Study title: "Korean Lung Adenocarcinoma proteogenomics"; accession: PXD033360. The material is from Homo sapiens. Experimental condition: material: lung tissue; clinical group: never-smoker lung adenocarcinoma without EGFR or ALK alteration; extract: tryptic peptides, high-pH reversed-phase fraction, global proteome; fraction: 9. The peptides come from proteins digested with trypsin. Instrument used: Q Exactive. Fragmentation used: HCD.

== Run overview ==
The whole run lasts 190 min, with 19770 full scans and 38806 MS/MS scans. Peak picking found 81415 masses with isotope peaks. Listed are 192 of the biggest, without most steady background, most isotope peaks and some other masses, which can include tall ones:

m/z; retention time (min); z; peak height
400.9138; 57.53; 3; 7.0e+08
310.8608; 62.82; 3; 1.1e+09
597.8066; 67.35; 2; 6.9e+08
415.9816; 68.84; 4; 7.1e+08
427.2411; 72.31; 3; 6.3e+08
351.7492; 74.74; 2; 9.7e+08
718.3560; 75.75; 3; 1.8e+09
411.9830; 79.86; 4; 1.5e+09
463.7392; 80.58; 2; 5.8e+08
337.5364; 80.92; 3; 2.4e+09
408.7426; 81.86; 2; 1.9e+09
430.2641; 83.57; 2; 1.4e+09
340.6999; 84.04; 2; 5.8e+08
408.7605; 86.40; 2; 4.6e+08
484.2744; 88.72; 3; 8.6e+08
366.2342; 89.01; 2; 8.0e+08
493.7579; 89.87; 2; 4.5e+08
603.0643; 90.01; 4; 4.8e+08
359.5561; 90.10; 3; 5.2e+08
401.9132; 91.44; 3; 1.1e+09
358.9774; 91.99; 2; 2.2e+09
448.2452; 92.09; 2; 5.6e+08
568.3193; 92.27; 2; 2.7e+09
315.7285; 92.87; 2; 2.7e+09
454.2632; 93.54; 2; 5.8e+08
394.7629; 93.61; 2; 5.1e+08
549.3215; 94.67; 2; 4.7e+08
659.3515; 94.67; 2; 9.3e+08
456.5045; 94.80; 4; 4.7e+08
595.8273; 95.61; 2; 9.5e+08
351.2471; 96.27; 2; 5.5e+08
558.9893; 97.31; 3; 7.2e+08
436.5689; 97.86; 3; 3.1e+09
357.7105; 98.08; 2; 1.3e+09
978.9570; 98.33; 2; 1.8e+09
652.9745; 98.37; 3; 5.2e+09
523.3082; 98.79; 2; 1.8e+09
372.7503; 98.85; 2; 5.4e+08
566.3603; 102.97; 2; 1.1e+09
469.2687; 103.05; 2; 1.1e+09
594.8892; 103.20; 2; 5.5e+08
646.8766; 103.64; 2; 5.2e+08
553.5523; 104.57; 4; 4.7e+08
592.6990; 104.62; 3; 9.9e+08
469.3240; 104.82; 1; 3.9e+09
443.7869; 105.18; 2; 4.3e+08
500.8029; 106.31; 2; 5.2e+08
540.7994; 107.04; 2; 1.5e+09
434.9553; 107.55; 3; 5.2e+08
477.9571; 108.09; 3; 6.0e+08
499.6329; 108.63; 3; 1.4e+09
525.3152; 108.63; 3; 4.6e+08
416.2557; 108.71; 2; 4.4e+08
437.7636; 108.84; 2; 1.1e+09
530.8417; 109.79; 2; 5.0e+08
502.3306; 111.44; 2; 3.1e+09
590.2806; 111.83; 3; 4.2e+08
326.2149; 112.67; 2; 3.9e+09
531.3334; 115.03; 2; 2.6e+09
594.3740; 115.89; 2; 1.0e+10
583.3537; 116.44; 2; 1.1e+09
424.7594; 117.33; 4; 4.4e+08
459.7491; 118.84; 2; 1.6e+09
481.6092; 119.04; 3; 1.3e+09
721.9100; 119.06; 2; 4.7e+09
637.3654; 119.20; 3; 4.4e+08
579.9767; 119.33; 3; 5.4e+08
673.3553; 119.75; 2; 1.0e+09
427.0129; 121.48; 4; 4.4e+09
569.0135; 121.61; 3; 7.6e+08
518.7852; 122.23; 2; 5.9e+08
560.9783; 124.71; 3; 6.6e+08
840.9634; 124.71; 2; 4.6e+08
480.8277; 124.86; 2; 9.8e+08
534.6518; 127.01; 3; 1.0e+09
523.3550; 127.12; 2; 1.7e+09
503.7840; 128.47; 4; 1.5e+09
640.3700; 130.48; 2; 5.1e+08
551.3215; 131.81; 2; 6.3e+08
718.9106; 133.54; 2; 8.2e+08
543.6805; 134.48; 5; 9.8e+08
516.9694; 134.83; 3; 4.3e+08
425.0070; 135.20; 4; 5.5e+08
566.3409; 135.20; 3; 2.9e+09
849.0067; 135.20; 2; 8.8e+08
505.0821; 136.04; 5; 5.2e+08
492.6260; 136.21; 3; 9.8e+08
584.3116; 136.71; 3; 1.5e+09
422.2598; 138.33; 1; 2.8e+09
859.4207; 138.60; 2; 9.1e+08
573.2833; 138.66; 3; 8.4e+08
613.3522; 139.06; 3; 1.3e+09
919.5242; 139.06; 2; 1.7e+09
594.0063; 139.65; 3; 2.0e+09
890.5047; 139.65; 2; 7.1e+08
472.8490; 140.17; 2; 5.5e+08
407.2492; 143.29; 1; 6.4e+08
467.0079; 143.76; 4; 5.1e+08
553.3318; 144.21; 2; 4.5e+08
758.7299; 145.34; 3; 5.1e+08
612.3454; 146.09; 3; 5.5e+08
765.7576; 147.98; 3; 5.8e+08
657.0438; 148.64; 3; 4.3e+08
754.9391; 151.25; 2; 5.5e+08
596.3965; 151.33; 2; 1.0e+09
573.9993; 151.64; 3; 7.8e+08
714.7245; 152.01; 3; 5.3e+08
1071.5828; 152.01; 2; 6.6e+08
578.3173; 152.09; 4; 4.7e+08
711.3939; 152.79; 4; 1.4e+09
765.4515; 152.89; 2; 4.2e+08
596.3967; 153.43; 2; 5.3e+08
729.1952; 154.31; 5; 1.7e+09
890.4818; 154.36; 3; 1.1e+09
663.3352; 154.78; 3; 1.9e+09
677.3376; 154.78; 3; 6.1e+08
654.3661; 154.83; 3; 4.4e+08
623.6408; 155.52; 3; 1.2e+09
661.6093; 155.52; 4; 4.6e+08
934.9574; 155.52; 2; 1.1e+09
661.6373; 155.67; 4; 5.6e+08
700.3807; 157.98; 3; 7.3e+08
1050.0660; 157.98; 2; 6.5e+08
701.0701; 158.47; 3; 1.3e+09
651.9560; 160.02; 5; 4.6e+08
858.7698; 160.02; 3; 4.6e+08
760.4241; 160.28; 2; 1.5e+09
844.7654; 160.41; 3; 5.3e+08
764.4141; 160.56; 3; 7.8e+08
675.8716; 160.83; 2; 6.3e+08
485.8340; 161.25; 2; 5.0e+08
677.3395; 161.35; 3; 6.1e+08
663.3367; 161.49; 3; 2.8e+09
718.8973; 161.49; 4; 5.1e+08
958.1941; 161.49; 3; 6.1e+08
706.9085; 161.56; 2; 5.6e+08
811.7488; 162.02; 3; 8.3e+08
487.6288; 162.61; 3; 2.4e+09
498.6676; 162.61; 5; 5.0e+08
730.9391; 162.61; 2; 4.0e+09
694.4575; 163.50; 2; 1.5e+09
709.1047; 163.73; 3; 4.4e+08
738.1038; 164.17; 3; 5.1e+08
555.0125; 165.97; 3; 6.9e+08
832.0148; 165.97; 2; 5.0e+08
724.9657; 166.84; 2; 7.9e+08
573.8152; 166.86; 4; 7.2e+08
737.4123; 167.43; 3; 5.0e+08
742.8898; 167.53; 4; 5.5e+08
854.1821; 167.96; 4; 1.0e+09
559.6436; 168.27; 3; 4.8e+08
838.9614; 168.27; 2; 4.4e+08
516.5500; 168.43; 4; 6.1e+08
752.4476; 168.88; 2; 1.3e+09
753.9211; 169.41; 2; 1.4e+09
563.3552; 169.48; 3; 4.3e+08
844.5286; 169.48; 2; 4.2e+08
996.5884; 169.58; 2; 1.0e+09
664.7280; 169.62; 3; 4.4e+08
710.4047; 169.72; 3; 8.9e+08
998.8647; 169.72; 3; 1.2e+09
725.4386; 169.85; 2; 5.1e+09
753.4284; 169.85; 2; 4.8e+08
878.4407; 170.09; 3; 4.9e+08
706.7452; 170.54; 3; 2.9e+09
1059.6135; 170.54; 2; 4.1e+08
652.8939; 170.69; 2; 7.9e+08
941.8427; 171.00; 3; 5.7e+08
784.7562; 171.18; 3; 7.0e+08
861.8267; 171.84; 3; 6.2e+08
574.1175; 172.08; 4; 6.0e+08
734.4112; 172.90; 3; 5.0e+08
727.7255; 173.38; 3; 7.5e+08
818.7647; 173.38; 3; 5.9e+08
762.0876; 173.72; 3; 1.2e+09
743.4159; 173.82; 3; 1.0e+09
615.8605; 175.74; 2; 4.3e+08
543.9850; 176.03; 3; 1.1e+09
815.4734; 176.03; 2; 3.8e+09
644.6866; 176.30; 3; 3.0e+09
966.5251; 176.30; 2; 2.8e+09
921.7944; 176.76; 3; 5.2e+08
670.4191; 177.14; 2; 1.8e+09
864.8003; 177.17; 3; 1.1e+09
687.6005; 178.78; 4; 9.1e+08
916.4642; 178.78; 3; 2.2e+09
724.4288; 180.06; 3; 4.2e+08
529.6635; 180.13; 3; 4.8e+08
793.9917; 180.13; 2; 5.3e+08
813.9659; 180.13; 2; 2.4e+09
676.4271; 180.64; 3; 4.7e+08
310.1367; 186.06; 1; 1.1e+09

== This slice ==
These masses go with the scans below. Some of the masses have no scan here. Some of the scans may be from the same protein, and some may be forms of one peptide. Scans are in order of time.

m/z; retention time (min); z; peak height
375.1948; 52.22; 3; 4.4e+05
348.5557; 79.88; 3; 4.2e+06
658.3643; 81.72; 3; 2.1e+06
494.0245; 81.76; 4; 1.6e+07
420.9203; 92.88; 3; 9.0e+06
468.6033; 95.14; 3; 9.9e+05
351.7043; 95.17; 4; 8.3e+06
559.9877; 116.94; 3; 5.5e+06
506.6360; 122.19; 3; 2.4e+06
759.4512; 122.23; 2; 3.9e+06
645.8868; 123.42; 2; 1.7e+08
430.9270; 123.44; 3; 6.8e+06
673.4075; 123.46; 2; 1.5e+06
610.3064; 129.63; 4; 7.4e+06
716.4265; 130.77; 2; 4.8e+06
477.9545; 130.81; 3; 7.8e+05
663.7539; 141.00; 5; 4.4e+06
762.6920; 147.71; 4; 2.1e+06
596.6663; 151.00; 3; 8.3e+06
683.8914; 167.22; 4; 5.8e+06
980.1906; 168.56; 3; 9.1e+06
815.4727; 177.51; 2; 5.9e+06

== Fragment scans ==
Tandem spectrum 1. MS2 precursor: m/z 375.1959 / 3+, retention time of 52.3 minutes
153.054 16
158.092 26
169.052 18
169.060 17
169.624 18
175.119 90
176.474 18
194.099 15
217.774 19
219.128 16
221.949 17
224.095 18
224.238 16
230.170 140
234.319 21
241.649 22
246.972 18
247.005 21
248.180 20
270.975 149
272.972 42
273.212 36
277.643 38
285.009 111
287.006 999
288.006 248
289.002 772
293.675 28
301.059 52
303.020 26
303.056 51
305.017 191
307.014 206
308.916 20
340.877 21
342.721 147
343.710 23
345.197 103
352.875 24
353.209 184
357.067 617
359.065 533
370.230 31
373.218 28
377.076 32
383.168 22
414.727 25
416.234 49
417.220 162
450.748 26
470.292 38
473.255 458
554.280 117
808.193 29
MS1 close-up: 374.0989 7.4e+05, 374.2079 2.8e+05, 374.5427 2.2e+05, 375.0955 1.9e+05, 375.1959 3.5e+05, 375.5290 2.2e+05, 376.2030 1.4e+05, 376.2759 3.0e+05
Labelled peaks: none
Peptide call: unassigned

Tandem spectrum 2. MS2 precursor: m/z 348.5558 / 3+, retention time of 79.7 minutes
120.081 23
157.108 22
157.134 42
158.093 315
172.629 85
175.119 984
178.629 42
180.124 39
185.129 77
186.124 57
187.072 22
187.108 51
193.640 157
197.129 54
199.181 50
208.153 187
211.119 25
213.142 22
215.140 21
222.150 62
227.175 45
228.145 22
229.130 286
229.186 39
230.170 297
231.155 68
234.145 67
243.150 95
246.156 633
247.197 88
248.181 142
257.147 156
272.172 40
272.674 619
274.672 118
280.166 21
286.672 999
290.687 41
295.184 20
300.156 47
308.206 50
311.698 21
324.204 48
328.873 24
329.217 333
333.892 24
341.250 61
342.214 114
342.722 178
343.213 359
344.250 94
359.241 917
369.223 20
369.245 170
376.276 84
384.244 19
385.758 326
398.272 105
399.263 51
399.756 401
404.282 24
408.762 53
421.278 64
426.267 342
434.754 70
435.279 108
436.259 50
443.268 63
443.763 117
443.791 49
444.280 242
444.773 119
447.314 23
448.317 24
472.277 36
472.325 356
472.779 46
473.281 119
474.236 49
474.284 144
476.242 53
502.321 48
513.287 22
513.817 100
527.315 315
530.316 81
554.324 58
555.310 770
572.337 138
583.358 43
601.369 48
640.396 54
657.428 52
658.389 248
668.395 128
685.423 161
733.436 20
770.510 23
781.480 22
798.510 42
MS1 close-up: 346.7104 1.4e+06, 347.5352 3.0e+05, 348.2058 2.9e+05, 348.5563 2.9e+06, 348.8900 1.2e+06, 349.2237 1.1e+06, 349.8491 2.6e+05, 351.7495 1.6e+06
Labelled peaks: {"y1 +R": 175.119, "y2 +A": 246.156, "y3 +L": 359.241, "y3^2+": 180.124, "y4 +I": 472.325, "y5 +E": 601.369, "y6 +G": 658.389, "b1^2+ +(+229.16)-R": 193.640, "b2^2+ +G": 222.150, "b3 +E": 572.337, "b3^2+": 286.672, "b4 +I": 685.423, "b4^2+": 343.213, "b5 +L": 798.510, "b5^2+": 399.756, "b6^2+ +A": 435.279, "y1-H2O": 157.108, "y1-NH3": 158.093, "y2-H2O": 228.145, "y2-NH3": 229.130, "y3-NH3": 342.214, "y5-H2O": 583.358, "b2-NH3": 426.267, "b2-H2O^2+": 213.142, "b3-H2O": 554.324, "b3-NH3": 555.310, "b4-NH3": 668.395, "b5-NH3": 781.480, "a4": 657.428, "a5": 770.510, "int LA-CO": 157.134, "int LA": 185.129, "int GE": 187.072, "int IL-CO": 199.181, "int IL": 227.175, "int GEI": 300.156, "cleaved tag": 230.170}
Peptide call: (+229.16)-RGEILAR, 99%

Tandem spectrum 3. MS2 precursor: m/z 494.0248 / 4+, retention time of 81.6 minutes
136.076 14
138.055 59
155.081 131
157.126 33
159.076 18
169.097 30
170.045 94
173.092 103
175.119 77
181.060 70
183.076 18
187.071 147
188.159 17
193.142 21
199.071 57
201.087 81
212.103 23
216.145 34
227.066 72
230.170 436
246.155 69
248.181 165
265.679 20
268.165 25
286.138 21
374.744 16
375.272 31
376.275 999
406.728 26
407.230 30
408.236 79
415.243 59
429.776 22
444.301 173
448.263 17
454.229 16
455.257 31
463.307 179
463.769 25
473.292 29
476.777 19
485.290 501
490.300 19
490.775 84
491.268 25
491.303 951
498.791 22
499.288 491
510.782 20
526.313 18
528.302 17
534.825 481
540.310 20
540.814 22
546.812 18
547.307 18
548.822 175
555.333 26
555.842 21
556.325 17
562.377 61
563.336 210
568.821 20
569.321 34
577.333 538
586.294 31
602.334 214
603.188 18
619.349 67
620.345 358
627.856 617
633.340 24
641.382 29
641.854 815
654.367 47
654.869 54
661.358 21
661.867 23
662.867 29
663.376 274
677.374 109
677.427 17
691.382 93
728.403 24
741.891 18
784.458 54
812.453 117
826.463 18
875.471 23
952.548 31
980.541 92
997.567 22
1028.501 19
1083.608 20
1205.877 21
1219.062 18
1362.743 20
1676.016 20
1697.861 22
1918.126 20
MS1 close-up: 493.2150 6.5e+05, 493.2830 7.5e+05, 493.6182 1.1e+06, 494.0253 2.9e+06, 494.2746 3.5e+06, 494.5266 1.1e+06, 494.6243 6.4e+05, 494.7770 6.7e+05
Labelled peaks: {"y1 +K(+229.16)": 376.275, "y2 +D": 491.303, "y2^2+": 246.155, "y3 +E": 620.345, "y4 +A": 691.382, "b2 +GP": 155.081, "b4 +PR": 408.236, "b8^2+": 415.243, "b9^2+ +P": 463.769, "b10 +A": 997.567, "b10^2+": 499.288, "b11^2+ +V": 548.822, "b12^2+ +G": 577.333, "b13^2+ +E": 641.854, "b14^2+ +A": 677.374, "b15^2+ +E": 741.891, "y2-H2O": 473.292, "y3-H2O": 602.334, "b8-NH3": 812.453, "b8-NH3^2+": 406.728, "b9-NH3^2+": 455.257, "b10-NH3": 980.541, "b10-NH3^2+": 490.775, "b11-NH3^2+": 540.310, "b12-NH3^2+": 568.821, "b13-NH3^2+": 633.340, "int GE-CO": 159.076, "int PA": 169.097, "int EA-CO": 173.092, "int EA-H2O": 183.076, "int GE": 187.071, "int EA": 201.087, "int PAV": 268.165, "int VGE": 286.138, "int PPRP": 448.263, "int PAVGE": 454.229, "cleaved tag": 230.170, "b11-NH3^2+ 13C": 540.814}
Peptide call: GPPRPRPAPAVGEAEDK(+229.16), 99%

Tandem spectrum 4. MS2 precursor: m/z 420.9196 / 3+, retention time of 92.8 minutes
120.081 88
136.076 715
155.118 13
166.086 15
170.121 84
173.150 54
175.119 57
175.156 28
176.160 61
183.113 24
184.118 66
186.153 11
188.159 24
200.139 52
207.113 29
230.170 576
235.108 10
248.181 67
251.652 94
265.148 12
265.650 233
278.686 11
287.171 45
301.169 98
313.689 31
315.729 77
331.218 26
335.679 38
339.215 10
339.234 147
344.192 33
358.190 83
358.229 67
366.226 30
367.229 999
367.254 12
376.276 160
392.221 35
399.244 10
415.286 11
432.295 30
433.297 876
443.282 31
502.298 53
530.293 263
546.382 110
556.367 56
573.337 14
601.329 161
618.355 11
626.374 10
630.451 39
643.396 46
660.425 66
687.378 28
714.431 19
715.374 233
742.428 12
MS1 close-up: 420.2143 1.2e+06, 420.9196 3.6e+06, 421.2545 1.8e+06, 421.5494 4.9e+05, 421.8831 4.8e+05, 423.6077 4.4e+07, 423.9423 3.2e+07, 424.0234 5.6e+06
Labelled peaks: {"y1 +K(+229.16)": 376.276, "y2 +G": 433.297, "y3 +I": 546.382, "y4 +N": 660.425, "b1 +(+229.16)-H": 367.229, "b1^2+": 184.118, "b2 +Y": 530.293, "b2^2+": 265.650, "b3 +A": 601.329, "b3^2+": 301.169, "b4 +N": 715.374, "b4^2+": 358.190, "y2-H2O": 415.286, "y4-NH3": 643.396, "y5-NH3": 714.431, "a1": 339.234, "a2": 502.298, "a3": 573.337, "a4": 687.378, "int YA-CO": 207.113, "int YA": 235.108, "imm(Y)": 136.076, "cleaved tag": 230.170}
Peptide call: (+229.16)-HYANIGK(+229.16), 99%

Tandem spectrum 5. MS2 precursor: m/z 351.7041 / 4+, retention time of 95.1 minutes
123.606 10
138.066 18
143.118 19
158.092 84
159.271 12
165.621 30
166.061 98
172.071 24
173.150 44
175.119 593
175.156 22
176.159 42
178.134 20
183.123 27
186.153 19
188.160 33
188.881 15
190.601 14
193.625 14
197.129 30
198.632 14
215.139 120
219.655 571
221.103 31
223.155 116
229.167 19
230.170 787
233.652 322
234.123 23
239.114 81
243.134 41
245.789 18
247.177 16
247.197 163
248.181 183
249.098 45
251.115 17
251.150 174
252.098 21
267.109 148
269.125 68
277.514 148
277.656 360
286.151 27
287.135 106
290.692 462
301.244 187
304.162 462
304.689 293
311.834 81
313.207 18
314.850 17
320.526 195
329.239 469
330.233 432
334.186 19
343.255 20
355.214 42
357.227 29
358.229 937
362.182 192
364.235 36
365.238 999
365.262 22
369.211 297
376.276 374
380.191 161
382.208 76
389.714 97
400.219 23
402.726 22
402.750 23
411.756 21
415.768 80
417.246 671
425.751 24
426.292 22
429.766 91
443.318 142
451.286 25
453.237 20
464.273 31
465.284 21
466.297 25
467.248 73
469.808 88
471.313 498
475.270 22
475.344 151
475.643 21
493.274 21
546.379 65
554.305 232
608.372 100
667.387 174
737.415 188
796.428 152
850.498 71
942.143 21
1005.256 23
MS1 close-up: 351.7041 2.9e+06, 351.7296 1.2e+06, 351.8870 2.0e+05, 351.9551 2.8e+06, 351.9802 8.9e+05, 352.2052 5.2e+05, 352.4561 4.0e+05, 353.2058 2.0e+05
Labelled peaks: {"y1 +R": 175.119, "y2 +E": 304.162, "y3 +L": 417.246, "y4 +H": 554.305, "y4^2+": 277.656, "y5 +L": 667.387, "y6 +E": 796.428, "y7^2+ +H": 467.248, "y7^3+": 311.834, "b1 +(+229.16)-Q": 358.229, "b2 +L": 471.313, "b3 +H": 608.372, "b3^2+": 304.689, "b4 +E": 737.415, "b4^2+": 369.211, "b5 +L": 850.498, "b5^2+": 425.751, "y1-NH3": 158.092, "y2-H2O": 286.151, "y2-NH3": 287.135, "y3-NH3": 400.219, "y6-H2O^2+": 389.714, "a1": 330.233, "a2": 443.318, "int EL-CO": 215.139, "int LH-CO": 223.155, "int HE-CO": 239.114, "int EL": 243.134, "int HE-H2O": 249.098, "int LH": 251.150, "int HE": 267.109, "int LHE-H2O": 362.182, "int LHL": 364.235, "int LHE": 380.191, "int LHEL": 493.274, "cleaved tag": 230.170}
Peptide call: (+229.16)-QLHELHLER, 99%

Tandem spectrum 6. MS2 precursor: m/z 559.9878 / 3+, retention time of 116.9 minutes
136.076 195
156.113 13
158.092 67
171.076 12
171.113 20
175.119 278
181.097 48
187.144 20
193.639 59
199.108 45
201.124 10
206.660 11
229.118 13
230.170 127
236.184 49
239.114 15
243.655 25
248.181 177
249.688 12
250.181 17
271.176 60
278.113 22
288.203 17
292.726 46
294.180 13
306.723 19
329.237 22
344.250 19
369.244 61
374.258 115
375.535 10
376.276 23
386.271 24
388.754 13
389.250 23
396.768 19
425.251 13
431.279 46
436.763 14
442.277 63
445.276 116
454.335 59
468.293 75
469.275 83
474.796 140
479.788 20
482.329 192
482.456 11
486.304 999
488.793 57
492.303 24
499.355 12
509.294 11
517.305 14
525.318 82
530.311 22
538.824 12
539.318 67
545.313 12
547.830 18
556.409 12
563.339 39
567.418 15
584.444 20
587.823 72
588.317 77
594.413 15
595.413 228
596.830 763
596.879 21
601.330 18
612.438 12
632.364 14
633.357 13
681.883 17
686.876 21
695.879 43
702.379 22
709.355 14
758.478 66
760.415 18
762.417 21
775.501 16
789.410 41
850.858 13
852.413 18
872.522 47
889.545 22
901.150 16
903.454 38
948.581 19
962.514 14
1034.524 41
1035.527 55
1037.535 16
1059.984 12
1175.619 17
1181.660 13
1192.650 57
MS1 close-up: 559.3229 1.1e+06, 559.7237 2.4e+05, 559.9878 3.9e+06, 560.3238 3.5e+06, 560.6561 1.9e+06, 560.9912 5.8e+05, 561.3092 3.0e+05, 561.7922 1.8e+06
Labelled peaks: {"y1 +R": 175.119, "y2 +L": 288.203, "y3 +T": 389.250, "y4 +P": 486.304, "y4^2+": 243.655, "y5 +D": 601.330, "y6 +T": 702.379, "y7 +S": 789.410, "y8 +N": 903.454, "b1 +(+229.16)-R": 386.271, "b1^2+": 193.639, "b2 +L": 499.355, "b2^2+": 250.181, "b3 +L": 612.438, "b3^2+": 306.723, "b4 +Y": 775.501, "b5 +N": 889.545, "b5^2+": 445.276, "b6^2+ +S": 488.793, "b7^2+ +T": 539.318, "b8 +D": 1192.650, "b8^2+": 596.830, "b10^2+ +PT": 695.879, "y1-NH3": 158.092, "y2-NH3": 271.176, "y4-H2O": 468.293, "y4-NH3": 469.275, "b2-NH3": 482.329, "b3-NH3": 595.413, "b4-NH3": 758.478, "b5-NH3": 872.522, "b5-NH3^2+": 436.763, "b6-H2O^2+": 479.788, "b7-H2O^2+": 530.311, "b8-NH3": 1175.619, "b8-H2O^2+": 587.823, "b8-NH3^2+": 588.317, "b10-H2O^2+": 686.876, "a3": 584.444, "int PT-CO": 171.113, "int PT-H2O": 181.097, "int PT": 199.108, "int YN": 278.113, "imm(Y)": 136.076, "cleaved tag": 230.170}
Peptide call: (+229.16)-RLLYNSTDPTLR, 99%

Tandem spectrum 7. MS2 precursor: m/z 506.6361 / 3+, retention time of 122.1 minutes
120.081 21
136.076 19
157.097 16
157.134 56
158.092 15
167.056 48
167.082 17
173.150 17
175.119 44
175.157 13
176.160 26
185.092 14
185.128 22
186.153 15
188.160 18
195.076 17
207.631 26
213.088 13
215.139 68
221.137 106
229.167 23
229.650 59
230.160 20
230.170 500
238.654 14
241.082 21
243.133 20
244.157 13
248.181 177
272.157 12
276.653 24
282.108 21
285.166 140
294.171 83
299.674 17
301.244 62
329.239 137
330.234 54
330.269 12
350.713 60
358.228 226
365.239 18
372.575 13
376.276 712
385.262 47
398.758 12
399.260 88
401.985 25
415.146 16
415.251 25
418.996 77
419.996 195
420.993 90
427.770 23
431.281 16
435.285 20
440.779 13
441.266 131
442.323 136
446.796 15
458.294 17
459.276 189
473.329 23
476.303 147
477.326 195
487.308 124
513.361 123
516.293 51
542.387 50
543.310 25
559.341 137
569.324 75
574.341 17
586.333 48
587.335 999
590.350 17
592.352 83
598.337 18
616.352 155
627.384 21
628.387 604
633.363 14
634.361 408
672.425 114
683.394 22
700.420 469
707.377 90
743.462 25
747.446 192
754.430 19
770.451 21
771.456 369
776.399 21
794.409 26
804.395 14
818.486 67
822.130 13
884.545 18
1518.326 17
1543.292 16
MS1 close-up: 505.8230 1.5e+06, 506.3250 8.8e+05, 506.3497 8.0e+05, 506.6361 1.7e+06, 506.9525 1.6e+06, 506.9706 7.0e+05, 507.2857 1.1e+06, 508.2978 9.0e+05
Labelled peaks: {"y1 +K(+229.16)": 376.276, "y3 +EE": 634.361, "y4 +L": 747.446, "y5 +A": 818.486, "b1 +(+229.16)-Q": 358.228, "b2 +T": 459.276, "b3 +Q": 587.335, "b4 +L": 700.420, "b5 +A": 771.456, "b6 +L": 884.545, "y2-H2O": 487.308, "y2-H2O^2+": 244.157, "y3-H2O": 616.352, "b2-H2O": 441.266, "b3-H2O": 569.324, "b4-NH3": 683.394, "b5-NH3": 754.430, "a1": 330.234, "a2": 431.281, "a3": 559.341, "a4": 672.425, "a5": 743.462, "int LA-CO": 157.134, "int LA": 185.128, "int LE-CO": 215.139, "int LE": 243.133, "cleaved tag": 230.170}
Peptide call: (+229.16)-QTQLALEEK(+229.16), 99%

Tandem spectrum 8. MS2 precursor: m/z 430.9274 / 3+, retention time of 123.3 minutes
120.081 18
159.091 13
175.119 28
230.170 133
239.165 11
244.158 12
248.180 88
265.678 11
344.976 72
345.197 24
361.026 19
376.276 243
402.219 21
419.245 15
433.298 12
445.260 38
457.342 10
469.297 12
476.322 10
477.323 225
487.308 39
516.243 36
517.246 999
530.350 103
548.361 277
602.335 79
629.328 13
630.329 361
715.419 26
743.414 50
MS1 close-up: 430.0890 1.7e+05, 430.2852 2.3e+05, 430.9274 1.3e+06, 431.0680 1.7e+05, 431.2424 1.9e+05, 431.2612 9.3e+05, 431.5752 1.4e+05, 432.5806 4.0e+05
Labelled peaks: {"y1 +K(+229.16)": 376.276, "y2 +T": 477.323, "y2^2+": 239.165, "y3 +A": 548.361, "b1 +(+229.16)-D": 345.197, "b2 +G": 402.219, "b3 +D": 517.246, "b4 +L": 630.329, "b5 +I": 743.414, "y3-H2O": 530.350, "y3-H2O^2+": 265.678, "a4": 602.335, "a5": 715.419, "cleaved tag": 230.170}
Peptide call: (+229.16)-DGDLIATK(+229.16), 99%

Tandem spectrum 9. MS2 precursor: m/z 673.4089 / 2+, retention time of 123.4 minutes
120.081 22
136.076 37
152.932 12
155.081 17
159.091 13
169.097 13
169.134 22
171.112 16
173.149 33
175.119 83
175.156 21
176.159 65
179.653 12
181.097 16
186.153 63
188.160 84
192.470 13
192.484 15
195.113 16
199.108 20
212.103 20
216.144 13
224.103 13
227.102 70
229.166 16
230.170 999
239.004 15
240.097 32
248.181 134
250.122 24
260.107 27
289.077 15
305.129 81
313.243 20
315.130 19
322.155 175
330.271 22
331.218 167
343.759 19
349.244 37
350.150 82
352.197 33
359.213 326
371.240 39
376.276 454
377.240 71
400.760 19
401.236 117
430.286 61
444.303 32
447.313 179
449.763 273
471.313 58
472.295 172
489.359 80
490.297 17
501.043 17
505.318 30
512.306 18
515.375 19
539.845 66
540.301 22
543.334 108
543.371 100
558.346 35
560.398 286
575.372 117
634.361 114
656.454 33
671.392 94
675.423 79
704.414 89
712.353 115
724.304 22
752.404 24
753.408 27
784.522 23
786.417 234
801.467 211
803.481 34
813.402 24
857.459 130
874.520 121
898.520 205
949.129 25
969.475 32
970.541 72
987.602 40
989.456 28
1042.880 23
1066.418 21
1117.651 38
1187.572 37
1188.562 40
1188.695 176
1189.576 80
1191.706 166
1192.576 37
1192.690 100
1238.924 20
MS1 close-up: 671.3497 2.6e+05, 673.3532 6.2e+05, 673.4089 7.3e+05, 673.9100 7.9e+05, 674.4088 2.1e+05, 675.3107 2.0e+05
Labelled peaks: {"y1 +K(+229.16)": 376.276, "y2 +L": 489.359, "y3 +A": 560.398, "y4 +D": 675.423, "y5 +Q": 803.481, "y6 +A": 874.520, "y7 +I": 987.602, "b1 +(+229.16)-E": 359.213, "b2 +I": 472.295, "b3 +A": 543.334, "b4 +Q": 671.392, "b5 +D": 786.417, "b6 +A": 857.459, "b7 +L": 970.541, "y3-NH3": 543.371, "a1": 331.218, "a2": 444.303, "int AQD": 315.130, "cleaved tag": 230.170}
Peptide call: (+229.16)-EIAQDALK(+229.16), 99%

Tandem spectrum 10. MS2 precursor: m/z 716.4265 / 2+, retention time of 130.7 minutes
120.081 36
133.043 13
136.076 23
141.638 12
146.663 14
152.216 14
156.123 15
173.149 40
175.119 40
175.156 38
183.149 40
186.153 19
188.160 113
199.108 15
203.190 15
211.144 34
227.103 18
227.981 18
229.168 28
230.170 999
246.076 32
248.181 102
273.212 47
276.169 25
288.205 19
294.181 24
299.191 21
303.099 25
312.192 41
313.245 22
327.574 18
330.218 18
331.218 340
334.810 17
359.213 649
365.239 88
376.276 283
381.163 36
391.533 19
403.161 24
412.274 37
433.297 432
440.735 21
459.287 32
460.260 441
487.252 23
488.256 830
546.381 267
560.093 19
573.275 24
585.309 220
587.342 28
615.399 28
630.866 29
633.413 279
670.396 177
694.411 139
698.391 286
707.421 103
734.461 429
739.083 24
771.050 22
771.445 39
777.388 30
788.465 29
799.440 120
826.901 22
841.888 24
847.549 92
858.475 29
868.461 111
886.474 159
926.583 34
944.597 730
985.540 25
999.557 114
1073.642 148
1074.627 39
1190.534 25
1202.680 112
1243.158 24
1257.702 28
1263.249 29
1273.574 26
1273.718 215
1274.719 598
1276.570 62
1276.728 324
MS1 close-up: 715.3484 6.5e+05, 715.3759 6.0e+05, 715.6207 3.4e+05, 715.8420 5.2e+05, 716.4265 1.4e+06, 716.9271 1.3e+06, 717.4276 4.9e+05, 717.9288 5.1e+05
Labelled peaks: {"y1 +K(+229.16)": 376.276, "y2 +G": 433.297, "y3 +L": 546.381, "y4 +S": 633.413, "y5 +T": 734.461, "y6 +I": 847.549, "y7 +P": 944.597, "y8 +E": 1073.642, "b1 +(+229.16)-E": 359.213, "b2 +E": 488.256, "b3 +P": 585.309, "b4 +I": 698.391, "b5 +T": 799.440, "b6 +S": 886.474, "b7 +L": 999.557, "y4-H2O": 615.399, "y7-H2O": 926.583, "b6-H2O": 868.461, "a1": 331.218, "a2": 460.260, "a4": 670.396, "a5": 771.445, "a6": 858.475, "prec-H2O^2+": 707.421, "int PI-CO": 183.149, "int EP-CO": 199.108, "int PI": 211.144, "int EP": 227.103, "int PIT-H2O": 294.181, "int PIT": 312.192, "cleaved tag": 230.170}
Peptide call: (+229.16)-EEPITSLGK(+229.16), 99%

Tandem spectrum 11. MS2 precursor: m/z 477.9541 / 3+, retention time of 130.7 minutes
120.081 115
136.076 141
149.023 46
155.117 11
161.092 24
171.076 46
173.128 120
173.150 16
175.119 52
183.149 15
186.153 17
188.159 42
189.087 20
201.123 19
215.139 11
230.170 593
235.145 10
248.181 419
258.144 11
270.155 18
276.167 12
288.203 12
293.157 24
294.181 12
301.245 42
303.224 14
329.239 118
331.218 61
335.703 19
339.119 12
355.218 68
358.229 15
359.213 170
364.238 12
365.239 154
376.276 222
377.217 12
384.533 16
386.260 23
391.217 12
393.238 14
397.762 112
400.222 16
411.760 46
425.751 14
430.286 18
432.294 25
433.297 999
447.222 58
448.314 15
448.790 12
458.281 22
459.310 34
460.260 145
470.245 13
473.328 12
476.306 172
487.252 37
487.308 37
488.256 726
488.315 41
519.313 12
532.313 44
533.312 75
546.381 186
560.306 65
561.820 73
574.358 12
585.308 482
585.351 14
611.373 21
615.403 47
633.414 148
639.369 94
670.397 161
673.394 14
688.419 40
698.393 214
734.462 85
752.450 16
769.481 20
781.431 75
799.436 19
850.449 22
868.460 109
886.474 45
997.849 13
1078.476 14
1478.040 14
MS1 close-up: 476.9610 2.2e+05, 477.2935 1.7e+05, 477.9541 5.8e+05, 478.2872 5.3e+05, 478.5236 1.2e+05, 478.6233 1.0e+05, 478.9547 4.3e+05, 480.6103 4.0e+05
The same neutral mass as scan 10, at another charge and at about the same time. Shared peaks include that scan's b4, b5, b6, y1, y2, y3, y4 and y5.
Labelled peaks: {"y1 +K(+229.16)": 376.276, "y2 +G": 433.297, "y3 +L": 546.381, "y4 +S": 633.414, "y5 +T": 734.462, "b1 +(+229.16)-E": 359.213, "b2 +E": 488.256, "b3 +P": 585.308, "b4 +I": 698.393, "b5 +T": 799.436, "b6 +S": 886.474, "y4-H2O": 615.403, "b2-H2O": 470.245, "b5-H2O": 781.431, "b6-H2O": 868.460, "a1": 331.218, "a2": 460.260, "a4": 670.397, "int TS-CO": 161.092, "int TS-H2O": 171.076, "int SL-CO": 173.128, "int TS": 189.087, "int SL": 201.123, "int IT": 215.139, "int SLG": 258.144, "cleaved tag": 230.170}
Peptide call: (+229.16)-EEPITSLGK(+229.16), 99%

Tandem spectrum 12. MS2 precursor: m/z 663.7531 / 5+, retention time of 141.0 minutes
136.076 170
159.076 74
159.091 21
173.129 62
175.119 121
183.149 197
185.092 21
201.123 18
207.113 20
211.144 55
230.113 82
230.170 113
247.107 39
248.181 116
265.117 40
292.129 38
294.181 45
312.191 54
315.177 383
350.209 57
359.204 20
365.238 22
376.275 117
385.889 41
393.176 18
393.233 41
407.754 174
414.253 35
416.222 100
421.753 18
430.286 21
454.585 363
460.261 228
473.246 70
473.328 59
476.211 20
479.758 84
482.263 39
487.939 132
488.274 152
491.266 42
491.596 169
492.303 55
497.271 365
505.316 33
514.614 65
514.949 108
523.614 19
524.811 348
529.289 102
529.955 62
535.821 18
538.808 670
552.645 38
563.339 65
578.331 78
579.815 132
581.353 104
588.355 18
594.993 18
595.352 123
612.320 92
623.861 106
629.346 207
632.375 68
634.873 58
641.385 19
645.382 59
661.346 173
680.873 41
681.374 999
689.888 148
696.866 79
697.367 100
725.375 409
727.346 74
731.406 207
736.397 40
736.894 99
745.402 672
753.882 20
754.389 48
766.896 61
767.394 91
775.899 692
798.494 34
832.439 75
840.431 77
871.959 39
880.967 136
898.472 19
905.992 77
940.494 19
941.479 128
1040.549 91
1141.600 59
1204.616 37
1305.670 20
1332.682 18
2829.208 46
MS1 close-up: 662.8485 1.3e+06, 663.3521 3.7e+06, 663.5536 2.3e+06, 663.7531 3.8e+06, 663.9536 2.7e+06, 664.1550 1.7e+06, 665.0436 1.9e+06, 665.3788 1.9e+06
Labelled peaks: {"y1 +R": 175.119, "y3 +PS": 359.204, "y4 +G": 416.222, "y6 +GR": 629.346, "y6^2+": 315.177, "y9^2+ +TLD": 479.758, "y10^2+ +V": 529.289, "y11^2+ +T": 579.815, "y12^2+ +Y": 661.346, "y13^2+ +A": 696.866, "y14^2+ +G": 725.375, "y15^2+ +T": 775.899, "y16^2+ +L": 832.439, "y17^2+ +P": 880.967, "y23^2+": 1204.616, "y27^3+": 941.479, "b1 +(+229.16)-Y": 393.233, "b2 +V": 492.303, "b3 +A": 563.339, "y6-NH3": 612.320, "y7-NH3": 727.346, "y8-NH3": 840.431, "y9-H2O": 940.494, "y10-NH3": 1040.549, "y11-NH3": 1141.600, "y15-H2O^2+": 766.896, "y17-H2O^2+": 871.959, "a1": 365.238, "int TGA": 230.113, "int GAY": 292.129, "int PLT-H2O": 294.181, "int PLT": 312.191, "int TGAY": 393.176, "imm(Y)": 136.076, "cleaved tag": 230.170, "y13^2+ 13C": 697.367, "y15-H2O^2+ 13C": 767.394}
Peptide call: (+229.16)-YVAVM(+15.99)PPHIGDQPLTGAYTVTLDGRGPSR via the M+1 peak, 85%; alternatively (+229.16)-YVAVMP(+15.99)PHIGDQPLTGAYTVTLDGRGPSR via the M+1 peak, 10%
The peaks do not settle the modification site.

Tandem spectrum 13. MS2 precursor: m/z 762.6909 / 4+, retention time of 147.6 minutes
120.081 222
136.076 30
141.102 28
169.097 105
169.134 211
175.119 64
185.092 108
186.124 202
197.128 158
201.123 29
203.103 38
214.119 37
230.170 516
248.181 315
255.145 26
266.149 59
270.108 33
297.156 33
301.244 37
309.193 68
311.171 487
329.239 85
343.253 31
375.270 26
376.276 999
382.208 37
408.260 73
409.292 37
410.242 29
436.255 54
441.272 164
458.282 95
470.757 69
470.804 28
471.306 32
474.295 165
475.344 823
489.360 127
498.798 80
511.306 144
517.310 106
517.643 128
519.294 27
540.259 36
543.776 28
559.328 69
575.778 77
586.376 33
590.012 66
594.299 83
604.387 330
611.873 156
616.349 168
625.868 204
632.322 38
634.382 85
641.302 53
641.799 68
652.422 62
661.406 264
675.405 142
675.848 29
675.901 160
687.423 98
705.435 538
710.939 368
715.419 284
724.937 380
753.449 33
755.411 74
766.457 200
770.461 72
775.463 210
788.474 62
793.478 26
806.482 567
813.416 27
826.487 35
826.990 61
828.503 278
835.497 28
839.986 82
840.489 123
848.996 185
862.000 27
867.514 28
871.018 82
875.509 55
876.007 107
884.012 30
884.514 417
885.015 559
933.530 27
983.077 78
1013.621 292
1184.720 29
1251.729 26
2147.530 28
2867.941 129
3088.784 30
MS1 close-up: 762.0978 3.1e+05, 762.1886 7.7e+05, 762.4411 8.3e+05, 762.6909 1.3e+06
Labelled peaks: none
Peptide call: no confident match

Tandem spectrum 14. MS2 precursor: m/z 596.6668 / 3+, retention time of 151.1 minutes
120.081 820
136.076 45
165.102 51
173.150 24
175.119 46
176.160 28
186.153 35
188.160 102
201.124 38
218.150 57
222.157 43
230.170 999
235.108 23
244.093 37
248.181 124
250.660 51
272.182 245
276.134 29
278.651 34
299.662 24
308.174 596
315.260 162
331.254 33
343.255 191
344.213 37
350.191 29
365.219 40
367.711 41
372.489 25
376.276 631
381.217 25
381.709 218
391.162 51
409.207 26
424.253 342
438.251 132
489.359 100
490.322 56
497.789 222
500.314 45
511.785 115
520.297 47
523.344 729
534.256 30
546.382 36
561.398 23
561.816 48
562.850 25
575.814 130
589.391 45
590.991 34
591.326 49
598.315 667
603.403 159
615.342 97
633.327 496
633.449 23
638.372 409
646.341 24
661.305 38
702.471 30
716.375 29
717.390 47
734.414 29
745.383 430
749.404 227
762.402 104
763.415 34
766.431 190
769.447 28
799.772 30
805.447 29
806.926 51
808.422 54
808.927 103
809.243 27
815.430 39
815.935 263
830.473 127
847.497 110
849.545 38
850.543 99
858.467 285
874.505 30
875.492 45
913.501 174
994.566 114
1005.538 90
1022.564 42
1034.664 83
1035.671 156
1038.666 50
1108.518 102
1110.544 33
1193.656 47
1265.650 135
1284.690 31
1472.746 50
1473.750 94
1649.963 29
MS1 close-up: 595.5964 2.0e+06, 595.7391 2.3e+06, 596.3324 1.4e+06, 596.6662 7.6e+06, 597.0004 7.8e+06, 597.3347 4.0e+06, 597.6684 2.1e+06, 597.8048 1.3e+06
Labelled peaks: {"y1 +K(+229.16)": 376.276, "y2 +F": 523.344, "y3 +D": 638.372, "y4 +Q": 766.431, "y5 +F": 913.501, "b1 +(+229.16)-N": 344.213, "b2 +R": 500.314, "b2^2+": 250.660, "b3 +D": 615.342, "b3^2+": 308.174, "b4^2+ +F": 381.709, "b5 +L": 875.492, "b5^2+": 438.251, "b6 +F": 1022.564, "b6^2+": 511.785, "b7^2+ +Q": 575.814, "b8 +D": 1265.650, "b8^2+": 633.327, "y4-NH3": 749.404, "b3-NH3": 598.315, "b3-NH3^2+": 299.662, "b4-NH3": 745.383, "b5-NH3": 858.467, "b6-NH3": 1005.538, "a5": 847.497, "a6": 994.566, "prec-NH3^3+": 590.991, "int QD": 244.093, "int FQ": 276.134, "int FQD": 391.162, "imm(F)": 120.081, "cleaved tag": 230.170, "prec-NH3^3+ 13C": 591.326}
Peptide call: (+229.16)-NRDFLFQDFK(+229.16), 99%
Probably mixed in: (+229.16)-IFVGGIK(+229.16)/2 at m/z 596.40, with y2 489.359, b2 490.322, y3 546.382, b3 589.391, y4 603.403, y5 702.471, y6 849.545

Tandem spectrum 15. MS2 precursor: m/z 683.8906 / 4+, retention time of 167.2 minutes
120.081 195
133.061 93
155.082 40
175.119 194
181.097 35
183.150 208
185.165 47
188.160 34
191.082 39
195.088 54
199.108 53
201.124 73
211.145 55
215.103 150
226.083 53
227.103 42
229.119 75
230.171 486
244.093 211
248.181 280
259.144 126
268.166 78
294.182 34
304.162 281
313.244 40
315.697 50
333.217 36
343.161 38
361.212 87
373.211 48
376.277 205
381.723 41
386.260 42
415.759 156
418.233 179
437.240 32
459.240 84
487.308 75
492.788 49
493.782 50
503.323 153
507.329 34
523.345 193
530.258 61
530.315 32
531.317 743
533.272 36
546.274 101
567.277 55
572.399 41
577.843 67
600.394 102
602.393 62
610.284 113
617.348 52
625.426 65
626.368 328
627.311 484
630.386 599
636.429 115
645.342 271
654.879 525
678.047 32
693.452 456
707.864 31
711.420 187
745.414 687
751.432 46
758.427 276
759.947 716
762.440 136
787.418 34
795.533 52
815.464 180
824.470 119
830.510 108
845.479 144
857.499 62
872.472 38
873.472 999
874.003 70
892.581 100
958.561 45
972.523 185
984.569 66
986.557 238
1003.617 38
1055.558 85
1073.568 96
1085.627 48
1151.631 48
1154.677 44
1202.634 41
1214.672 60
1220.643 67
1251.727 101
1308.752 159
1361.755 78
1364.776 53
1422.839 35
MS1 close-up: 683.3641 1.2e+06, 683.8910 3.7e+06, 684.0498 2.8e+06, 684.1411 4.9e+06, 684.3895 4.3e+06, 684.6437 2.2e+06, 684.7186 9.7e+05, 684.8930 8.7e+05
Labelled peaks: {"y1 +R": 175.119, "y2 +E": 304.162, "y4 +PE": 530.258, "y5 +P": 627.311, "y6 +K(+229.16)": 984.569, "y6^2+": 492.788, "y8 +GL": 1154.677, "y8^2+": 577.843, "y9 +P": 1251.727, "y9^2+": 626.368, "y10 +G": 1308.752, "y10^2+": 654.879, "y11^2+ +L": 711.420, "y12^2+ +P": 759.947, "y13^2+ +E": 824.470, "y14^2+ +V": 874.003, "b1 +(+229.16)-M": 361.212, "b2 +G": 418.233, "b3 +L": 531.317, "b4 +V": 630.386, "b5 +D": 745.414, "b6 +Q": 873.472, "b7 +L": 986.557, "b8 +V": 1085.627, "b9 +E": 1214.672, "y5-NH3": 610.284, "y12-NH3^2+": 751.432, "y13-H2O^2+": 815.464, "a1": 333.217, "a3": 503.323, "a4": 602.393, "a6": 845.479, "a7": 958.561, "int GP": 155.082, "int PL-CO": 183.150, "int EP-CO": 199.108, "int VE-CO": 201.124, "int PL": 211.145, "int VD": 215.103, "int EP": 227.103, "int VE": 229.119, "int DQ": 244.093, "int PLG": 268.166, "int VDQ": 343.161, "int PGLK(+229.16)": 625.426, "cleaved tag": 230.171}
Peptide call: (+229.16)-MGLVDQLVEPLGPGLK(+229.16)PPEER, 99%
Probably mixed in: (+229.16)-NDSVIVDTFHGLFK(+229.16)/3 at m/z 684.05, with y1 376.277, b2 459.240, y2 523.345, b3 546.274, y3 636.429, b4 645.342, y4 693.452, b5 758.427, y5 830.510, b6 857.499, b7 972.523, b8 1073.568, b9 1220.643

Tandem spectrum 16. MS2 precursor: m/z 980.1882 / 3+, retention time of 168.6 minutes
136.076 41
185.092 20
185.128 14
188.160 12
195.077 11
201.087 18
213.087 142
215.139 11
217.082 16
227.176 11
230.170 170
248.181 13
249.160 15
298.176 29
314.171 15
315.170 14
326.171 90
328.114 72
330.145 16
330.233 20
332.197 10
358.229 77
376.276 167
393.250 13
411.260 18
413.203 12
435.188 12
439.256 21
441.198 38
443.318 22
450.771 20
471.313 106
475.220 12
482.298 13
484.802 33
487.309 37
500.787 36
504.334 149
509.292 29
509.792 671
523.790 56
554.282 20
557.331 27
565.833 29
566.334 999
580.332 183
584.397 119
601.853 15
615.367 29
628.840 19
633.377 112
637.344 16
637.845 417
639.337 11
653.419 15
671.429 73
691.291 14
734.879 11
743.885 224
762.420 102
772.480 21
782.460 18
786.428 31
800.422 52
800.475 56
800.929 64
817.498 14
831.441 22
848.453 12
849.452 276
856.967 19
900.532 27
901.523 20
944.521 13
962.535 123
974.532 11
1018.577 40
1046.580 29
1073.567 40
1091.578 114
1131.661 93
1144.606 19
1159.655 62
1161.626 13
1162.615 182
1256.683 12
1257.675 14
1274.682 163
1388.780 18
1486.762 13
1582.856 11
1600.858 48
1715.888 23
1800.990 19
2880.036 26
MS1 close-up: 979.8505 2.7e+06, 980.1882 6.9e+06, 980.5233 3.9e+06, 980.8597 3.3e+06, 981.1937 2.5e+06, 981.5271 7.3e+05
Labelled peaks: {"y1 +K(+229.16)": 376.276, "y2 +Q": 504.334, "y3 +E": 633.377, "y4 +E": 762.420, "y5 +S": 849.452, "y6 +L": 962.535, "y7 +E": 1091.578, "y8 +A": 1162.615, "y10 +LL": 1388.780, "y12 +PD": 1600.858, "y12^2+": 800.929, "y13 +D": 1715.888, "b1 +(+229.16)-Q": 358.229, "b2 +I": 471.313, "b3 +L": 584.397, "b4 +S": 671.429, "b5 +E": 800.475, "y2-NH3": 487.309, "y3-H2O": 615.367, "y5-H2O": 831.441, "y6-H2O": 944.521, "y7-H2O": 1073.567, "y8-H2O": 1144.606, "y12-H2O": 1582.856, "b4-H2O": 653.419, "b5-H2O": 782.460, "b8-CH4SO": 1159.655, "b9-CH4SO": 1274.682, "b11-CH4SO": 1486.762, "a1": 330.233, "a2": 443.318, "a5": 772.480, "int LAE": 314.171, "int IDP": 326.171, "int DPD": 328.114, "int PDLL": 439.256, "int IDPD": 441.198, "int PDLLAE": 639.337, "imm(Y)": 136.076, "cleaved tag": 230.170}
Peptide call: (+229.16)-QILSEM(+15.99)YIDPDLLAELSEEQK(+229.16), 99%

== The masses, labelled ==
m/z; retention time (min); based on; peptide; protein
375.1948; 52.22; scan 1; unknown; -
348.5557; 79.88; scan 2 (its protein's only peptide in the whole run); (+229.16)-RGEILAR; VPS35L (rests on one peptide)
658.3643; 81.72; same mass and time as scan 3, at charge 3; GPPRPRPAPAVGEAEDK(+229.16); YBX3
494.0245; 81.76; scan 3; GPPRPRPAPAVGEAEDK(+229.16); YBX3
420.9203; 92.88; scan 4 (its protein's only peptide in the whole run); (+229.16)-HYANIGK(+229.16); RMDN2 (rests on one peptide)
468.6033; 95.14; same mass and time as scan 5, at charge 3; (+229.16)-QLHELHLER; MYO1G
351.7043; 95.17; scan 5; (+229.16)-QLHELHLER; MYO1G
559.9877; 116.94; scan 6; (+229.16)-RLLYNSTDPTLR; MYO1G
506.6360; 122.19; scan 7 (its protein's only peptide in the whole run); (+229.16)-QTQLALEEK(+229.16); PLVAP (rests on one peptide)
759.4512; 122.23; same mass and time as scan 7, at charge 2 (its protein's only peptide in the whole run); (+229.16)-QTQLALEEK(+229.16); PLVAP (rests on one peptide)
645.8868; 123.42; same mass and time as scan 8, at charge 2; (+229.16)-DGDLIATK(+229.16); CALU
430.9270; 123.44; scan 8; (+229.16)-DGDLIATK(+229.16); CALU
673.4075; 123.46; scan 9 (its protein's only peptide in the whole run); (+229.16)-EIAQDALK(+229.16); TAF6 (rests on one peptide)
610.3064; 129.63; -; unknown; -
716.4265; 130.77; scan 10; (+229.16)-EEPITSLGK(+229.16); SH2D4A
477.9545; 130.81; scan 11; (+229.16)-EEPITSLGK(+229.16); SH2D4A
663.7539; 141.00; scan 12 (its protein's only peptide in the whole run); (+229.16)-YVAVM(+15.99)PPHIGDQPLTGAYTVTLDGRGPSR via the M+1 peak (site uncertain); BLVRB (rests on one peptide)
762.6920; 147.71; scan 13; unknown; -
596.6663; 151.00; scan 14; (+229.16)-NRDFLFQDFK(+229.16); MYO1G
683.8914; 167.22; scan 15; (+229.16)-MGLVDQLVEPLGPGLK(+229.16)PPEER; HADHA
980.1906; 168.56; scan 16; (+229.16)-QILSEM(+15.99)YIDPDLLAELSEEQK(+229.16); SH2D4A
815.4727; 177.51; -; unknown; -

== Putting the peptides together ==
- Scans 5, 6 and 14: 3 peptides of Unconventional myosin-Ig (MYO1G, B0I1T2). These scans cover residues 215-223 and 535-556 of its 1018 residues.
- Scans 10, 11 and 16: 2 peptides of SH2 domain-containing protein 4A (SH2D4A, Q9H788). These scans cover residues 4-24 and 425-433 of its 454 residues.